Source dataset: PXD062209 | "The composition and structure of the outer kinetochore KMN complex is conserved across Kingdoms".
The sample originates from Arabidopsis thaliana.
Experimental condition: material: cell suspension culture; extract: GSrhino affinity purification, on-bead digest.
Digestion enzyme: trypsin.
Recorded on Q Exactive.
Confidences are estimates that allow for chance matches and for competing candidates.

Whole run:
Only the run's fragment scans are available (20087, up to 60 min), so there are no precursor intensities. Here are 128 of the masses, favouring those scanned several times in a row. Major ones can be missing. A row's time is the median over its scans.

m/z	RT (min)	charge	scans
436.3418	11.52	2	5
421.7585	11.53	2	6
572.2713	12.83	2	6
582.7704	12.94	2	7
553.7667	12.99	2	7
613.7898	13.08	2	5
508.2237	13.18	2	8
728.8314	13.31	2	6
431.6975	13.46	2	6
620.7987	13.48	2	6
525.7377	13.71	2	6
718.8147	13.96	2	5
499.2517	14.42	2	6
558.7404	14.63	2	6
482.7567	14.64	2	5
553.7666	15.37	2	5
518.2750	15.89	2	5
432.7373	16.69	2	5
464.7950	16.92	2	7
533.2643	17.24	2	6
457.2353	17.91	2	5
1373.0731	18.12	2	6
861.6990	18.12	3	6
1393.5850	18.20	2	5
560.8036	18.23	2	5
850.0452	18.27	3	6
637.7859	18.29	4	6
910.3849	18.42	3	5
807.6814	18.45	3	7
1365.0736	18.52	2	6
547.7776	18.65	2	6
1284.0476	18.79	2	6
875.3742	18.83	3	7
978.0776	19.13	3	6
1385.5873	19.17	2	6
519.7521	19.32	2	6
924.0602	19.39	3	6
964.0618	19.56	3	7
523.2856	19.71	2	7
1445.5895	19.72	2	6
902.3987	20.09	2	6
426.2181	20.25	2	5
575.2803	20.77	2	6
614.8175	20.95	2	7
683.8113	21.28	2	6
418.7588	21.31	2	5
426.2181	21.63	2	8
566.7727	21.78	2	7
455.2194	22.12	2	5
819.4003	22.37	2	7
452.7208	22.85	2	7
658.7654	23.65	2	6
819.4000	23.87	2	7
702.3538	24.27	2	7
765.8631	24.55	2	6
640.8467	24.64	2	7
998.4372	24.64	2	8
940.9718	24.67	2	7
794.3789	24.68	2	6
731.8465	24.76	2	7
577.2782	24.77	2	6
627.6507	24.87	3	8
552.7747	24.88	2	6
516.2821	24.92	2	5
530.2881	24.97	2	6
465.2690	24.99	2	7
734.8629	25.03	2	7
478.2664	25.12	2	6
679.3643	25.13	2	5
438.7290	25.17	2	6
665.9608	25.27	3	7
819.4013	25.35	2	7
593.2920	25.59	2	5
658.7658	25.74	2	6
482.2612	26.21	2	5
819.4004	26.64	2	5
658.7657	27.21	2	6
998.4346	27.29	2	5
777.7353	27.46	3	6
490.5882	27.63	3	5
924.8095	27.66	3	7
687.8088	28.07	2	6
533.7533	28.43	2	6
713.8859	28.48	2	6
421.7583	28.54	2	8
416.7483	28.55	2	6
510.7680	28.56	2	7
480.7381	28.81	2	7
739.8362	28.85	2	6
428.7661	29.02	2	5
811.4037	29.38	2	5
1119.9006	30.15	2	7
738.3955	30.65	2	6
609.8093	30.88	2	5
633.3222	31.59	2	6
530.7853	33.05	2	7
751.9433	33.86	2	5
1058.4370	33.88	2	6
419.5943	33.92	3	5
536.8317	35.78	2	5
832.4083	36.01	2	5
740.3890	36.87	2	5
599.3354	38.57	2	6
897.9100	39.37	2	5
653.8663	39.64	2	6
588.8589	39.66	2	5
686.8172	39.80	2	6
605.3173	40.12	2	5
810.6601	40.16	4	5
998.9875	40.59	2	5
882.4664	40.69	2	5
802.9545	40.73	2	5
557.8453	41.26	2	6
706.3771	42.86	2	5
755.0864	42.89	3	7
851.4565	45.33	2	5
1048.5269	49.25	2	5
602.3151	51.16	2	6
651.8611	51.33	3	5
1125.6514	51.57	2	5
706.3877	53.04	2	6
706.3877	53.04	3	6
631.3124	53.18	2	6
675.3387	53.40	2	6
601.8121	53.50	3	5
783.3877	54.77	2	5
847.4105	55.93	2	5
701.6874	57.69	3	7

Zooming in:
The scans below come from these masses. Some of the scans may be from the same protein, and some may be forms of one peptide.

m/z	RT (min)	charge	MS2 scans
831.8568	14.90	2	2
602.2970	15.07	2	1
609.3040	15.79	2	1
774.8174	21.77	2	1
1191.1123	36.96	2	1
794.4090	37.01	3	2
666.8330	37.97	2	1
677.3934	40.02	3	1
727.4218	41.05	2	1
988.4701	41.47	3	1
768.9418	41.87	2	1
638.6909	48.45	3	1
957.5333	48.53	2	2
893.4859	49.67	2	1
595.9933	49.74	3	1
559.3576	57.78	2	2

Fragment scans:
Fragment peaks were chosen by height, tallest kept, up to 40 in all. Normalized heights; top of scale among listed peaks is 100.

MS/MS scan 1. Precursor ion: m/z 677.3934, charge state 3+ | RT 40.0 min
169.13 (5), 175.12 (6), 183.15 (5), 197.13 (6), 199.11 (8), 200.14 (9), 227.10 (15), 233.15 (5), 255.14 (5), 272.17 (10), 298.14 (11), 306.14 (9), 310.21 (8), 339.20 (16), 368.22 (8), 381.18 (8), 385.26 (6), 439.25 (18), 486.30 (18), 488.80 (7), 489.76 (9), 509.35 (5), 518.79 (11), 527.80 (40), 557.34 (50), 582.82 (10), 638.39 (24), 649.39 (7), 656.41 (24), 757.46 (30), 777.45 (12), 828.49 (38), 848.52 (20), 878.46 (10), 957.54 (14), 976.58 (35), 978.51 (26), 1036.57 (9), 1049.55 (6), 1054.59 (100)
First choice: AKPVLEPLQPEATVATLPR
Estimated confidence: 0.99
Alternative assignments: nothing close
Ions assigned: [(169.13, "PV-CO internal"), (175.12, "y(1)"), (197.13, "PV internal"), (199.11, "EP-CO internal"), (200.14, "b(2)"), (227.10, "EP internal"), (255.14, "y(2)-NH3"), (272.17, "y(2)"), (298.14, "PEA internal"), (310.21, "PVL internal"), (339.20, "PLQ internal"), (368.22, "b(7)(2+)"), (385.26, "y(3)"), (439.25, "PVLE internal"), (486.30, "y(4)"), (488.80, "b(9)(2+)"), (509.35, "b(5)"), (518.79, "y(10)-H2O(2+)"), (527.80, "y(10)(2+)"), (557.34, "y(5)"), (582.82, "y(11)-H2O(2+)"), (638.39, "b(6)"), (649.39, "PVLEPL internal"), (656.41, "y(6)"), (757.46, "y(7)"), (828.49, "y(8)"), (848.52, "b(8)"), (957.54, "y(9)"), (976.58, "b(9)"), (1036.57, "y(10)-H2O"), (1054.59, "y(10)")]

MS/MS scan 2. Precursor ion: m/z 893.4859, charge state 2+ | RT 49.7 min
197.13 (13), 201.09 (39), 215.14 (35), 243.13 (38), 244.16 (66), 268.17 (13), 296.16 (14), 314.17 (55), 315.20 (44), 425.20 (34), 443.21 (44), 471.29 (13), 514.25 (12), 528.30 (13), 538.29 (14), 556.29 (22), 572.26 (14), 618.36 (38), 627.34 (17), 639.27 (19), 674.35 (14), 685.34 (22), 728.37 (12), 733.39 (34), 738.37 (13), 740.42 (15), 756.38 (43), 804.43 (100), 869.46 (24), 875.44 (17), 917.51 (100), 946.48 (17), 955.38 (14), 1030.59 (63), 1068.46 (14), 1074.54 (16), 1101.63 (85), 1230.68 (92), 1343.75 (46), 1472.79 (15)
First choice: ELAELEALLADFGVAPK
Estimated confidence: 0.99
Alternative assignments: nothing close
Ions assigned: [(201.09, "AE internal"), (215.14, "a(2)"), (243.13, "b(2)"), (244.16, "y(2)"), (268.17, "VAP internal"), (296.16, "b(3)-H2O"), (314.17, "b(3)"), (315.20, "y(3)"), (425.20, "b(4)-H2O"), (443.21, "b(4)"), (471.29, "y(5)"), (528.30, "a(5)"), (538.29, "b(5)-H2O"), (556.29, "b(5)"), (618.36, "y(6)"), (685.34, "b(6)"), (733.39, "y(7)"), (738.37, "b(7)-H2O"), (756.38, "b(7)"), (804.43, "y(8)"), (869.46, "b(8)"), (917.51, "y(9)"), (1030.59, "y(10)"), (1101.63, "y(11)"), (1230.68, "y(12)"), (1343.75, "y(13)"), (1472.79, "y(14)")]
Looks chimeric with: HDETGVSNDLYDFLQAFFAEHPK (3+), giving b(6) 639.27, y(6) 728.37, y(7) 875.44, y(8) 946.48, b(9) 955.38, b(10) 1068.46, y(9) 1074.54

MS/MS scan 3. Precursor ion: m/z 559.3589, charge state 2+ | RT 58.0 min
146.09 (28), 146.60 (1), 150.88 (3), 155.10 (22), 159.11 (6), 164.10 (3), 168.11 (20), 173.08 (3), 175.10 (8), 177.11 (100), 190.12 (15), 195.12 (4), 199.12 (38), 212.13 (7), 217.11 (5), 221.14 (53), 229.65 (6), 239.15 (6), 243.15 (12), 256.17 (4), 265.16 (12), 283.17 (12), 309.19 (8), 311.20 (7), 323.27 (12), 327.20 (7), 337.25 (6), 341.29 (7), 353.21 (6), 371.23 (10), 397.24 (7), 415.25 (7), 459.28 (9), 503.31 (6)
First choice: no peptide assigned

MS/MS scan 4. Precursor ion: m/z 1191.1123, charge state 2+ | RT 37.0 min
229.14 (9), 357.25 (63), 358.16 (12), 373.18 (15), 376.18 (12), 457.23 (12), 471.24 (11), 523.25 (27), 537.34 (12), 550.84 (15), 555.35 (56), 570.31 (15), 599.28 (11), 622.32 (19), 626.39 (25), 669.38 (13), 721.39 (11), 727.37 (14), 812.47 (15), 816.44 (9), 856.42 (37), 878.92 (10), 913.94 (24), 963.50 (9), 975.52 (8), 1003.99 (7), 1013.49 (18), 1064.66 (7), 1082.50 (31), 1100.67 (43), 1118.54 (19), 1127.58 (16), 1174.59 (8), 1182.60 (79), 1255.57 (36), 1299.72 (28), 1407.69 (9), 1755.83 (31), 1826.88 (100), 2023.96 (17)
First choice: SREPEKEPEPQVYWAPTPLK
Estimated confidence: 0.99
Alternative assignments: nothing close
Ions assigned: [(357.25, "y(3)"), (373.18, "b(3)"), (537.34, "y(5)-H2O"), (555.35, "y(5)"), (599.28, "b(5)"), (626.39, "y(6)"), (727.37, "b(6)"), (812.47, "y(7)"), (856.42, "b(7)"), (913.94, "b(15)(2+)"), (975.52, "y(8)"), (1003.99, "b(17)-H2O(2+)"), (1082.50, "b(9)"), (1182.60, "p-NH3(2+)"), (1299.72, "y(11)"), (1755.83, "b(14)"), (1826.88, "b(15)")]

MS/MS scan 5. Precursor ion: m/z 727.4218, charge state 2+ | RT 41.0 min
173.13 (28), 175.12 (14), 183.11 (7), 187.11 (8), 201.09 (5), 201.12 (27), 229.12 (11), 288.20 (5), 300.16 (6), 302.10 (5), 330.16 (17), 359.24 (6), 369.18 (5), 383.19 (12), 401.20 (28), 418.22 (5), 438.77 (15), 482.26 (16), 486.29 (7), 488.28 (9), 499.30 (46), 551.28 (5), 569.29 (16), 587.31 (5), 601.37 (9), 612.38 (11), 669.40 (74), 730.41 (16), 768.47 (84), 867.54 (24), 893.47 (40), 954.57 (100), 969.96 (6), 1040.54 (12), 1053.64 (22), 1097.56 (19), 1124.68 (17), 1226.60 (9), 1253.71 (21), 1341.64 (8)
First choice: TVEAVSVVGLPLNR
Estimated confidence: 0.99
Alternative assignments: nothing close
Ions assigned: [(173.13, "a(2)"), (175.12, "y(1)"), (183.11, "b(2)-H2O"), (201.12, "b(2)"), (229.12, "VE internal"), (300.16, "VEA internal"), (330.16, "b(3)"), (383.19, "b(4)-H2O"), (401.20, "b(4)"), (482.26, "b(5)-H2O"), (499.30, "y(4)"), (569.29, "b(6)-H2O"), (587.31, "b(6)"), (612.38, "y(5)"), (669.40, "y(6)"), (768.47, "y(7)"), (867.54, "y(8)"), (954.57, "y(9)"), (1053.64, "y(10)"), (1124.68, "y(11)"), (1253.71, "y(12)")]

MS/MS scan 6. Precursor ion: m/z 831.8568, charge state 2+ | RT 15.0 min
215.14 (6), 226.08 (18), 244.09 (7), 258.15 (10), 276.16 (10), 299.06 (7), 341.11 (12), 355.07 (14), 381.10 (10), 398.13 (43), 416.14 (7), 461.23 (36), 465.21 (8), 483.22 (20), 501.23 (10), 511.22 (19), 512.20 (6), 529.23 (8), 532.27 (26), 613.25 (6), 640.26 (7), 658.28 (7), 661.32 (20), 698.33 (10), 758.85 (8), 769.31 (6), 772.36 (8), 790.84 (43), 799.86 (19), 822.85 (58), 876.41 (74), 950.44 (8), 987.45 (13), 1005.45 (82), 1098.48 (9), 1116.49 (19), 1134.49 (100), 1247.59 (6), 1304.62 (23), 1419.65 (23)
First choice: ENN[Deamidated]GLEESQEAGQEK
Estimated confidence: 0.99
Alternative assignments: nothing close
Ions assigned: [(226.08, "b(2)-H2O"), (244.09, "b(2)"), (258.15, "y(2)-H2O"), (276.16, "y(2)"), (341.11, "b(3)-H2O"), (398.13, "b(4)-H2O"), (416.14, "b(4)"), (461.23, "y(4)"), (511.22, "b(5)-H2O"), (512.20, "b(5)-NH3"), (529.23, "b(5)"), (532.27, "y(5)"), (640.26, "b(6)-H2O"), (661.32, "y(6)"), (769.31, "b(7)-H2O"), (772.36, "y(7)-NH3"), (822.85, "p-H2O(2+)"), (876.41, "y(8)"), (987.45, "y(9)-H2O"), (1005.45, "y(9)"), (1116.49, "y(10)-H2O"), (1134.49, "y(10)"), (1247.59, "y(11)"), (1304.62, "y(12)"), (1419.65, "y(13)")]

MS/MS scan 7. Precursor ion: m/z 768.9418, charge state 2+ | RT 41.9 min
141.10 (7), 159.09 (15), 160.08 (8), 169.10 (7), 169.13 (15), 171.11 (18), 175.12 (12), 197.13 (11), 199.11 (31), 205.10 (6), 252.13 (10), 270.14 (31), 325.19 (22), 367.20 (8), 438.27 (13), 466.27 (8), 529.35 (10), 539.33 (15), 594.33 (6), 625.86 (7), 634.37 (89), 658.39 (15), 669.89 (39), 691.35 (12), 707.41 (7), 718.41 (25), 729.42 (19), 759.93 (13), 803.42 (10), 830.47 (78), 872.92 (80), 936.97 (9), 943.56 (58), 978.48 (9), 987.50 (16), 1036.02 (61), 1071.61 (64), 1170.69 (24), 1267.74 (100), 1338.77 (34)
First choice: TPAPVQITAEQILR
Estimated confidence: 0.99
Alternative assignments: nothing close
Ions assigned: [(141.10, "PA-CO internal"), (169.10, "PA internal"), (169.13, "PV-CO internal"), (171.11, "a(2)"), (175.12, "y(1)"), (197.13, "PV internal"), (199.11, "b(2)"), (252.13, "b(3)-H2O"), (270.14, "b(3)"), (325.19, "PVQ internal"), (367.20, "b(4)"), (438.27, "a(5)"), (466.27, "b(5)"), (529.35, "y(4)"), (594.33, "b(6)"), (625.86, "y(11)-NH3(2+)"), (634.37, "y(11)(2+)"), (658.39, "y(5)"), (669.89, "y(12)(2+)"), (707.41, "b(7)"), (718.41, "y(13)(2+)"), (729.42, "y(6)"), (759.93, "p-H2O(2+)"), (830.47, "y(7)"), (943.56, "y(8)"), (1071.61, "y(9)"), (1170.69, "y(10)"), (1267.74, "y(11)"), (1338.77, "y(12)")]

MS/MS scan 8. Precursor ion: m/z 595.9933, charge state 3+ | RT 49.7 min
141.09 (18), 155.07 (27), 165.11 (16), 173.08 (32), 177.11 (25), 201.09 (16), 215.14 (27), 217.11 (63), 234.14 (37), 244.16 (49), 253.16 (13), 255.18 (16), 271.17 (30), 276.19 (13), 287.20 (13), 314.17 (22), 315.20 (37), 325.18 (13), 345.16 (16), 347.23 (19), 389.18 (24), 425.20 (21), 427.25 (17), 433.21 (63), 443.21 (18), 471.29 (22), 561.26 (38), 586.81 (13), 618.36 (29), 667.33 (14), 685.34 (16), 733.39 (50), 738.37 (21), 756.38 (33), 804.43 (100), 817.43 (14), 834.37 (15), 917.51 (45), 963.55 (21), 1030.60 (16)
Same neutral mass as scan 2, in a different charge state and at about the same time. The peaks in common include that scan's y(2), y(3), y(5), y(6), y(7), y(8), y(9) and y(10).
First choice: ELAELEALLADFGVAPK
Estimated confidence: 0.99
Alternative assignments: nothing close
Ions assigned: [(201.09, "AE internal"), (215.14, "a(2)"), (244.16, "y(2)"), (314.17, "b(3)"), (315.20, "y(3)"), (425.20, "b(4)-H2O"), (443.21, "b(4)"), (471.29, "y(5)"), (618.36, "y(6)"), (667.33, "b(6)-H2O"), (685.34, "b(6)"), (733.39, "y(7)"), (738.37, "b(7)-H2O"), (756.38, "b(7)"), (804.43, "y(8)"), (917.51, "y(9)"), (1030.60, "y(10)")]

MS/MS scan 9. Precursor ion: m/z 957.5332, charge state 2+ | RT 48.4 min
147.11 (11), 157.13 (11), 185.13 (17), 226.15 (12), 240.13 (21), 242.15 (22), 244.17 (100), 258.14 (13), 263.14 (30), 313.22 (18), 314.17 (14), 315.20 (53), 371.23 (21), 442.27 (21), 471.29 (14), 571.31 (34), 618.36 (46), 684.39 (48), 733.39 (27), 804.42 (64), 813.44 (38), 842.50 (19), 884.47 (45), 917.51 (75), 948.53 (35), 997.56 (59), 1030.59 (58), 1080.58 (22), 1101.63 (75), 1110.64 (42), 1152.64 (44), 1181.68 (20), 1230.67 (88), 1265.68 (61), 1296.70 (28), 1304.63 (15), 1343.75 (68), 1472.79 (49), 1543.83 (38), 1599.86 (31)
Against scan 8, this peptide measures about 128.09 Da heavier. Recurring here: scan 8's y(2), y(3), y(5), y(6), y(7), y(8), y(9) and y(10). Shifted by that mass: scan 8's b(3) to 442.27 (b(4) here), b(4) to 571.31 (b(5) here), b(6) to 813.44 (b(7) here), b(7) to 884.47 (b(8) here).
First choice: KELAELEALLADFGVAPK
Estimated confidence: 0.99
Alternative assignments: nothing close
Ions assigned: [(147.11, "y(1)"), (157.13, "LA-CO internal"), (185.13, "LA internal"), (226.15, "y(2)-H2O"), (240.13, "b(2)-H2O"), (244.17, "y(2)"), (258.14, "b(2)"), (314.17, "ELA internal"), (315.20, "y(3)"), (371.23, "b(3)"), (442.27, "b(4)"), (471.29, "y(5)"), (571.31, "b(5)"), (618.36, "y(6)"), (684.39, "b(6)"), (733.39, "y(7)"), (804.42, "y(8)"), (813.44, "b(7)"), (884.47, "b(8)"), (917.51, "y(9)"), (948.53, "p-H2O(2+)"), (997.56, "b(9)"), (1030.59, "y(10)"), (1101.63, "y(11)"), (1110.64, "b(10)"), (1181.68, "b(11)"), (1230.67, "y(12)"), (1296.70, "b(12)"), (1343.75, "y(13)"), (1472.79, "y(14)"), (1543.83, "y(15)"), (1599.86, "b(15)")]

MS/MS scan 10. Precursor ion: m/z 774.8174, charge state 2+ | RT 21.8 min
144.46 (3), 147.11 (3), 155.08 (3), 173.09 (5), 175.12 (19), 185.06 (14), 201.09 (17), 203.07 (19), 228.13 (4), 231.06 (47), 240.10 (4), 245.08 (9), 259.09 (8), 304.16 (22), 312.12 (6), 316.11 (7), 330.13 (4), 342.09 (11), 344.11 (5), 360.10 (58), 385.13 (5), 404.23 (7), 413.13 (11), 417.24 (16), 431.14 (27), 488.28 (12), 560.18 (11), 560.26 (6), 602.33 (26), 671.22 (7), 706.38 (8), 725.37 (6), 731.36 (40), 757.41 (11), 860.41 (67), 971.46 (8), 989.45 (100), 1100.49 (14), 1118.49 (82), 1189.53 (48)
First choice: DDEAEEEENAIER
Estimated confidence: 0.99
Alternative assignments: nothing close
Ions assigned: [(173.09, "EA-CO internal"), (175.12, "y(1)"), (201.09, "EA internal"), (203.07, "a(2)"), (231.06, "b(2)"), (245.08, "DE internal"), (259.09, "EE internal"), (304.16, "y(2)"), (312.12, "EAE-H2O internal"), (316.11, "DEA internal"), (330.13, "EAE internal"), (342.09, "b(3)-H2O"), (360.10, "b(3)"), (413.13, "b(4)-H2O"), (417.24, "y(3)"), (431.14, "b(4)"), (488.28, "y(4)"), (560.18, "b(5)"), (602.33, "y(5)"), (671.22, "b(6)-H2O"), (731.36, "y(6)"), (860.41, "y(7)"), (989.45, "y(8)"), (1100.49, "y(9)-H2O"), (1118.49, "y(9)"), (1189.53, "y(10)")]

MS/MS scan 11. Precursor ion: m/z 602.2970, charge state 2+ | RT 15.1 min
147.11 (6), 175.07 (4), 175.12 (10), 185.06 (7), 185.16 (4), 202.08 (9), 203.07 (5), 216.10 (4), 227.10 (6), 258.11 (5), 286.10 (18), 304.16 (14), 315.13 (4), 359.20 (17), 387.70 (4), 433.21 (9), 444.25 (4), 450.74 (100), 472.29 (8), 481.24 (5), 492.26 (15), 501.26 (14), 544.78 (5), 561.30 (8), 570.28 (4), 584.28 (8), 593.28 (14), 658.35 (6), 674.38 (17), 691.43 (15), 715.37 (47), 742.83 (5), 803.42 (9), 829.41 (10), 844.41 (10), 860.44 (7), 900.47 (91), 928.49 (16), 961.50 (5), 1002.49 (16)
First choice: DSTPELKEER
Estimated confidence: 0.99
Alternative assignments: nothing close
Ions assigned: [(175.07, "a(2)"), (175.12, "y(1)"), (185.06, "b(2)-H2O"), (203.07, "b(2)"), (227.10, "PE internal"), (286.10, "b(3)-H2O"), (304.16, "y(2)"), (433.21, "y(3)"), (450.74, "y(7)(2+)"), (492.26, "y(8)-H2O(2+)"), (501.26, "y(8)(2+)"), (544.78, "y(9)(2+)"), (561.30, "y(4)"), (674.38, "y(5)"), (803.42, "y(6)"), (900.47, "y(7)")]

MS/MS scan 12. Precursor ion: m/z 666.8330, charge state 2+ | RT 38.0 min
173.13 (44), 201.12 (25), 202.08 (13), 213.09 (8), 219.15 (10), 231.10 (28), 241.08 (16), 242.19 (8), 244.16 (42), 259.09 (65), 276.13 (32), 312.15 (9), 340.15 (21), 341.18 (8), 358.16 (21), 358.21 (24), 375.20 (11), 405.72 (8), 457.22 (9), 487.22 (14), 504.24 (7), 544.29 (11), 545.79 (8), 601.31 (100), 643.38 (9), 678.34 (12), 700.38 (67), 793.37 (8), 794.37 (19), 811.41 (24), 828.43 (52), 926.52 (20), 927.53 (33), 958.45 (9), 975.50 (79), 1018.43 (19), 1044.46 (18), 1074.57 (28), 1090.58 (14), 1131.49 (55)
First choice: EEVFQVGWNPK
Estimated confidence: 0.99
Alternative assignments: nothing close
Ions assigned: [(231.10, "a(2)"), (241.08, "b(2)-H2O"), (244.16, "y(2)"), (259.09, "b(2)"), (276.13, "FQ internal"), (340.15, "b(3)-H2O"), (341.18, "y(3)-NH3"), (358.16, "b(3)"), (358.21, "y(3)"), (375.20, "VFQ internal"), (457.22, "VGWN internal"), (487.22, "b(4)-H2O"), (504.24, "EVFQ internal"), (544.29, "y(4)"), (601.31, "y(5)"), (700.38, "y(6)"), (811.41, "y(7)-NH3"), (828.43, "y(7)"), (975.50, "y(8)"), (1074.57, "y(9)")]

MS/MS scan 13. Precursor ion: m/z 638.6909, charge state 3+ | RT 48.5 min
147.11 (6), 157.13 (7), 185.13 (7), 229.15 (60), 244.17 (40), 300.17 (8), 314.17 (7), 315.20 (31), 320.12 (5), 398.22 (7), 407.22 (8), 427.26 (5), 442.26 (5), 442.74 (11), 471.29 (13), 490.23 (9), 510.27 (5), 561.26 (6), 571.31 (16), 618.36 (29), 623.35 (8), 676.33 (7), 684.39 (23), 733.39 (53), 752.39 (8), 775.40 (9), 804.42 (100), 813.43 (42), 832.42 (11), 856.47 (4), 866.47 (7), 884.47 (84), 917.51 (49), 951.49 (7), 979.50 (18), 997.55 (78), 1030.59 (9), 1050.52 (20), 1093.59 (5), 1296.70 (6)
The same neutral mass as scan 9, in a different charge state and at about the same time. The peaks in common include scan 9's y(2), y(3), y(5), y(6), y(7), y(8), y(9) and y(10).
First choice: KELAELEALLADFGVAPK
Estimated confidence: 0.99
Alternative assignments: nothing close
Ions assigned: [(147.11, "y(1)"), (157.13, "LA-CO internal"), (185.13, "LA internal"), (244.17, "y(2)"), (314.17, "ELA internal"), (315.20, "y(3)"), (320.12, "DFG internal"), (398.22, "b(7)-H2O(2+)"), (407.22, "b(7)(2+)"), (427.26, "LAEL internal"), (442.26, "b(4)"), (442.74, "b(8)(2+)"), (471.29, "y(5)"), (571.31, "b(5)"), (618.36, "y(6)"), (684.39, "b(6)"), (733.39, "y(7)"), (804.42, "y(8)"), (813.43, "b(7)"), (856.47, "a(8)"), (866.47, "b(8)-H2O"), (884.47, "b(8)"), (917.51, "y(9)"), (997.55, "b(9)"), (1030.59, "y(10)"), (1296.70, "b(12)")]

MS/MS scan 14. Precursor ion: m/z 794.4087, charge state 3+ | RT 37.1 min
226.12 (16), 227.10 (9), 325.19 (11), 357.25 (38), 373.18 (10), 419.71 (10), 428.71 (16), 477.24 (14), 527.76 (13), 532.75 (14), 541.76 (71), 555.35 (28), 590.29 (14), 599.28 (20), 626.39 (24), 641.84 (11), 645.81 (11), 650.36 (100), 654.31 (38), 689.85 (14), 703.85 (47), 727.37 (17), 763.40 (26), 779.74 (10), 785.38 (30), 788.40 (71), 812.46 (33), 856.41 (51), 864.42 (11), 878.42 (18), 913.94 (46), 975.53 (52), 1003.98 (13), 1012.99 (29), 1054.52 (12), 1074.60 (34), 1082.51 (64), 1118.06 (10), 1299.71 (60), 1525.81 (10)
Same neutral mass as scan 4, in a different charge state and at about the same time. The peaks in common include that scan's b(9), b(15)(2+), y(3), y(5), y(6), y(7), y(8) and y(11).
First choice: SREPEKEPEPQVYWAPTPLK
Estimated confidence: 0.99
Alternative assignments: nothing close
Ions assigned: [(226.12, "PQ internal"), (325.19, "PQV internal"), (357.25, "y(3)"), (373.18, "b(3)"), (419.71, "b(7)-H2O(2+)"), (428.71, "b(7)(2+)"), (477.24, "b(8)(2+)"), (532.75, "b(9)-H2O(2+)"), (541.76, "b(9)(2+)"), (555.35, "y(5)"), (599.28, "b(5)"), (626.39, "y(6)"), (641.84, "y(11)-NH3(2+)"), (650.36, "y(11)(2+)"), (654.31, "b(11)(2+)"), (703.85, "b(12)(2+)"), (727.37, "b(6)"), (763.40, "y(13)(2+)"), (785.38, "b(13)(2+)"), (788.40, "p-H2O(3+)"), (812.46, "y(7)"), (856.41, "b(7)"), (878.42, "b(14)(2+)"), (913.94, "b(15)(2+)"), (975.53, "y(8)"), (1003.98, "b(17)-H2O(2+)"), (1012.99, "b(17)(2+)"), (1054.52, "a(9)"), (1074.60, "y(9)"), (1082.51, "b(9)"), (1118.06, "b(19)(2+)"), (1299.71, "y(11)"), (1525.81, "y(13)")]

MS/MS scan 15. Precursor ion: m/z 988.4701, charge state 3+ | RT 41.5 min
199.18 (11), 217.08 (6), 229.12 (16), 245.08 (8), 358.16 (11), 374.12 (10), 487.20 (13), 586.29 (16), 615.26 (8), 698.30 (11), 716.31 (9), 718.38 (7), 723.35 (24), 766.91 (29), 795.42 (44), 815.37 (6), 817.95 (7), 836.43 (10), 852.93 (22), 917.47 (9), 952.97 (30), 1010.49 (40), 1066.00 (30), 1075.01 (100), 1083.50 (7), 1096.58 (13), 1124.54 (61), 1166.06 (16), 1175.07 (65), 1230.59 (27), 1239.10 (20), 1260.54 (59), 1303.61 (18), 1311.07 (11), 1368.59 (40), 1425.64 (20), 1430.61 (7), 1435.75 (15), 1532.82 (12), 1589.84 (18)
First choice: IDEEQTVEDAEDGPPELLFIHGGHTSK
Estimated confidence: 0.99
Alternative assignments: nothing close
Ions assigned: [(217.08, "DE-CO internal"), (229.12, "b(2)"), (245.08, "DE internal"), (358.16, "b(3)"), (374.12, "DEE internal"), (487.20, "b(4)"), (586.29, "y(6)"), (615.26, "b(5)"), (698.30, "b(6)-H2O"), (716.31, "b(6)"), (718.38, "y(13)(2+)"), (723.35, "y(7)"), (766.91, "y(14)(2+)"), (795.42, "y(15)(2+)"), (815.37, "b(7)"), (836.43, "y(8)"), (852.93, "y(16)(2+)"), (917.47, "y(17)(2+)"), (952.97, "y(18)(2+)"), (1010.49, "y(19)(2+)"), (1066.00, "y(20)-H2O(2+)"), (1075.01, "y(20)(2+)"), (1096.58, "y(10)"), (1124.54, "y(21)(2+)"), (1166.06, "y(22)-H2O(2+)"), (1175.07, "y(22)(2+)"), (1230.59, "y(23)-NH3(2+)"), (1239.10, "y(23)(2+)"), (1303.61, "y(24)(2+)"), (1425.64, "y(26)(2+)"), (1435.75, "y(13)"), (1532.82, "y(14)"), (1589.84, "y(15)")]

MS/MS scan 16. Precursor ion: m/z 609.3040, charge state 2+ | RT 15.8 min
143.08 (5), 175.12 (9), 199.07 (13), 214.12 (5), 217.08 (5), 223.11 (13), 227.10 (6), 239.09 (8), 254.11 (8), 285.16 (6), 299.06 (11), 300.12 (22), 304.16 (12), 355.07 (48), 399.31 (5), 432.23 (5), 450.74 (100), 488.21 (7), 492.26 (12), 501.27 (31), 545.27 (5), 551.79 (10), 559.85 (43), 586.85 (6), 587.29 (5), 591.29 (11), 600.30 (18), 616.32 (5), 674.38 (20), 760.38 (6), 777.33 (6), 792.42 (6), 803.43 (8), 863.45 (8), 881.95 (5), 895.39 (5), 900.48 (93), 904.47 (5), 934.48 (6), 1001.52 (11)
First choice: DTTPELKEER
Estimated confidence: 0.99
Alternative assignments: nothing close
Ions assigned: [(175.12, "y(1)"), (199.07, "b(2)-H2O"), (217.08, "b(2)"), (227.10, "PE internal"), (300.12, "b(3)-H2O"), (304.16, "y(2)"), (450.74, "y(7)(2+)"), (492.26, "y(8)-H2O(2+)"), (501.27, "y(8)(2+)"), (551.79, "y(9)(2+)"), (600.30, "p-H2O(2+)"), (674.38, "y(5)"), (803.43, "y(6)"), (900.48, "y(7)"), (1001.52, "y(8)")]

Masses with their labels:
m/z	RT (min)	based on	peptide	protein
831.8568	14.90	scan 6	ENN[Deamidated]GLEESQEAGQEK	Expressed protein (Q9SL96)
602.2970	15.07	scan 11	DSTPELKEER	a variant or close relative of hypothetical protein (A0A7G2FDW2)
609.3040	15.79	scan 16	DTTPELKEER	hypothetical protein (A0A7G2FDW2)
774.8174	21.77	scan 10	DDEAEEEENAIER	hypothetical protein (A0A7G2FDW2)
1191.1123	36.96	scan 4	SREPEKEPEPQVYWAPTPLK	Expressed protein (Q9SL96)
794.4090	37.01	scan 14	SREPEKEPEPQVYWAPTPLK	Expressed protein (Q9SL96)
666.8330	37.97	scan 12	EEVFQVGWNPK	MSI1
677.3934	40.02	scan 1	AKPVLEPLQPEATVATLPR	DGAT3
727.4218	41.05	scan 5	TVEAVSVVGLPLNR	DGAT3
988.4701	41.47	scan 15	IDEEQTVEDAEDGPPELLFIHGGHTSK	MSI1
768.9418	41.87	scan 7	TPAPVQITAEQILR	hypothetical protein (A0A7G2FDW2)
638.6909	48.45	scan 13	KELAELEALLADFGVAPK	Expressed protein (Q9SL96)
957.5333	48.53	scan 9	KELAELEALLADFGVAPK	Expressed protein (Q9SL96)
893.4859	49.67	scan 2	ELAELEALLADFGVAPK	Expressed protein (Q9SL96)
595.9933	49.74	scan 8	ELAELEALLADFGVAPK	Expressed protein (Q9SL96)
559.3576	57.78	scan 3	unknown	-

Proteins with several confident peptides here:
- Scans 1 and 5: 2 peptides of Diacylglycerol O-acyltransferase 3 (DGAT3, Q9C5W0). These scans cover residues 193-211 and 248-261 of its 360 residues.
- Scans 2, 4, 6, 8, 9, 13 and 14: 4 peptides of Expressed protein (At2g25670, Q9SL96). These scans cover residues 45-64 and 166-198 of its 318 residues.
- Scans 7, 10, 11 and 16: 4 peptides of hypothetical protein (AT9943_LOCUS21411, A0A7G2FDW2) or of its close relatives.
- Scans 12 and 15: 2 peptides of Histone-binding protein MSI1 (MSI1, O22467). These scans cover residues 318-328 and 350-376 of its 424 residues.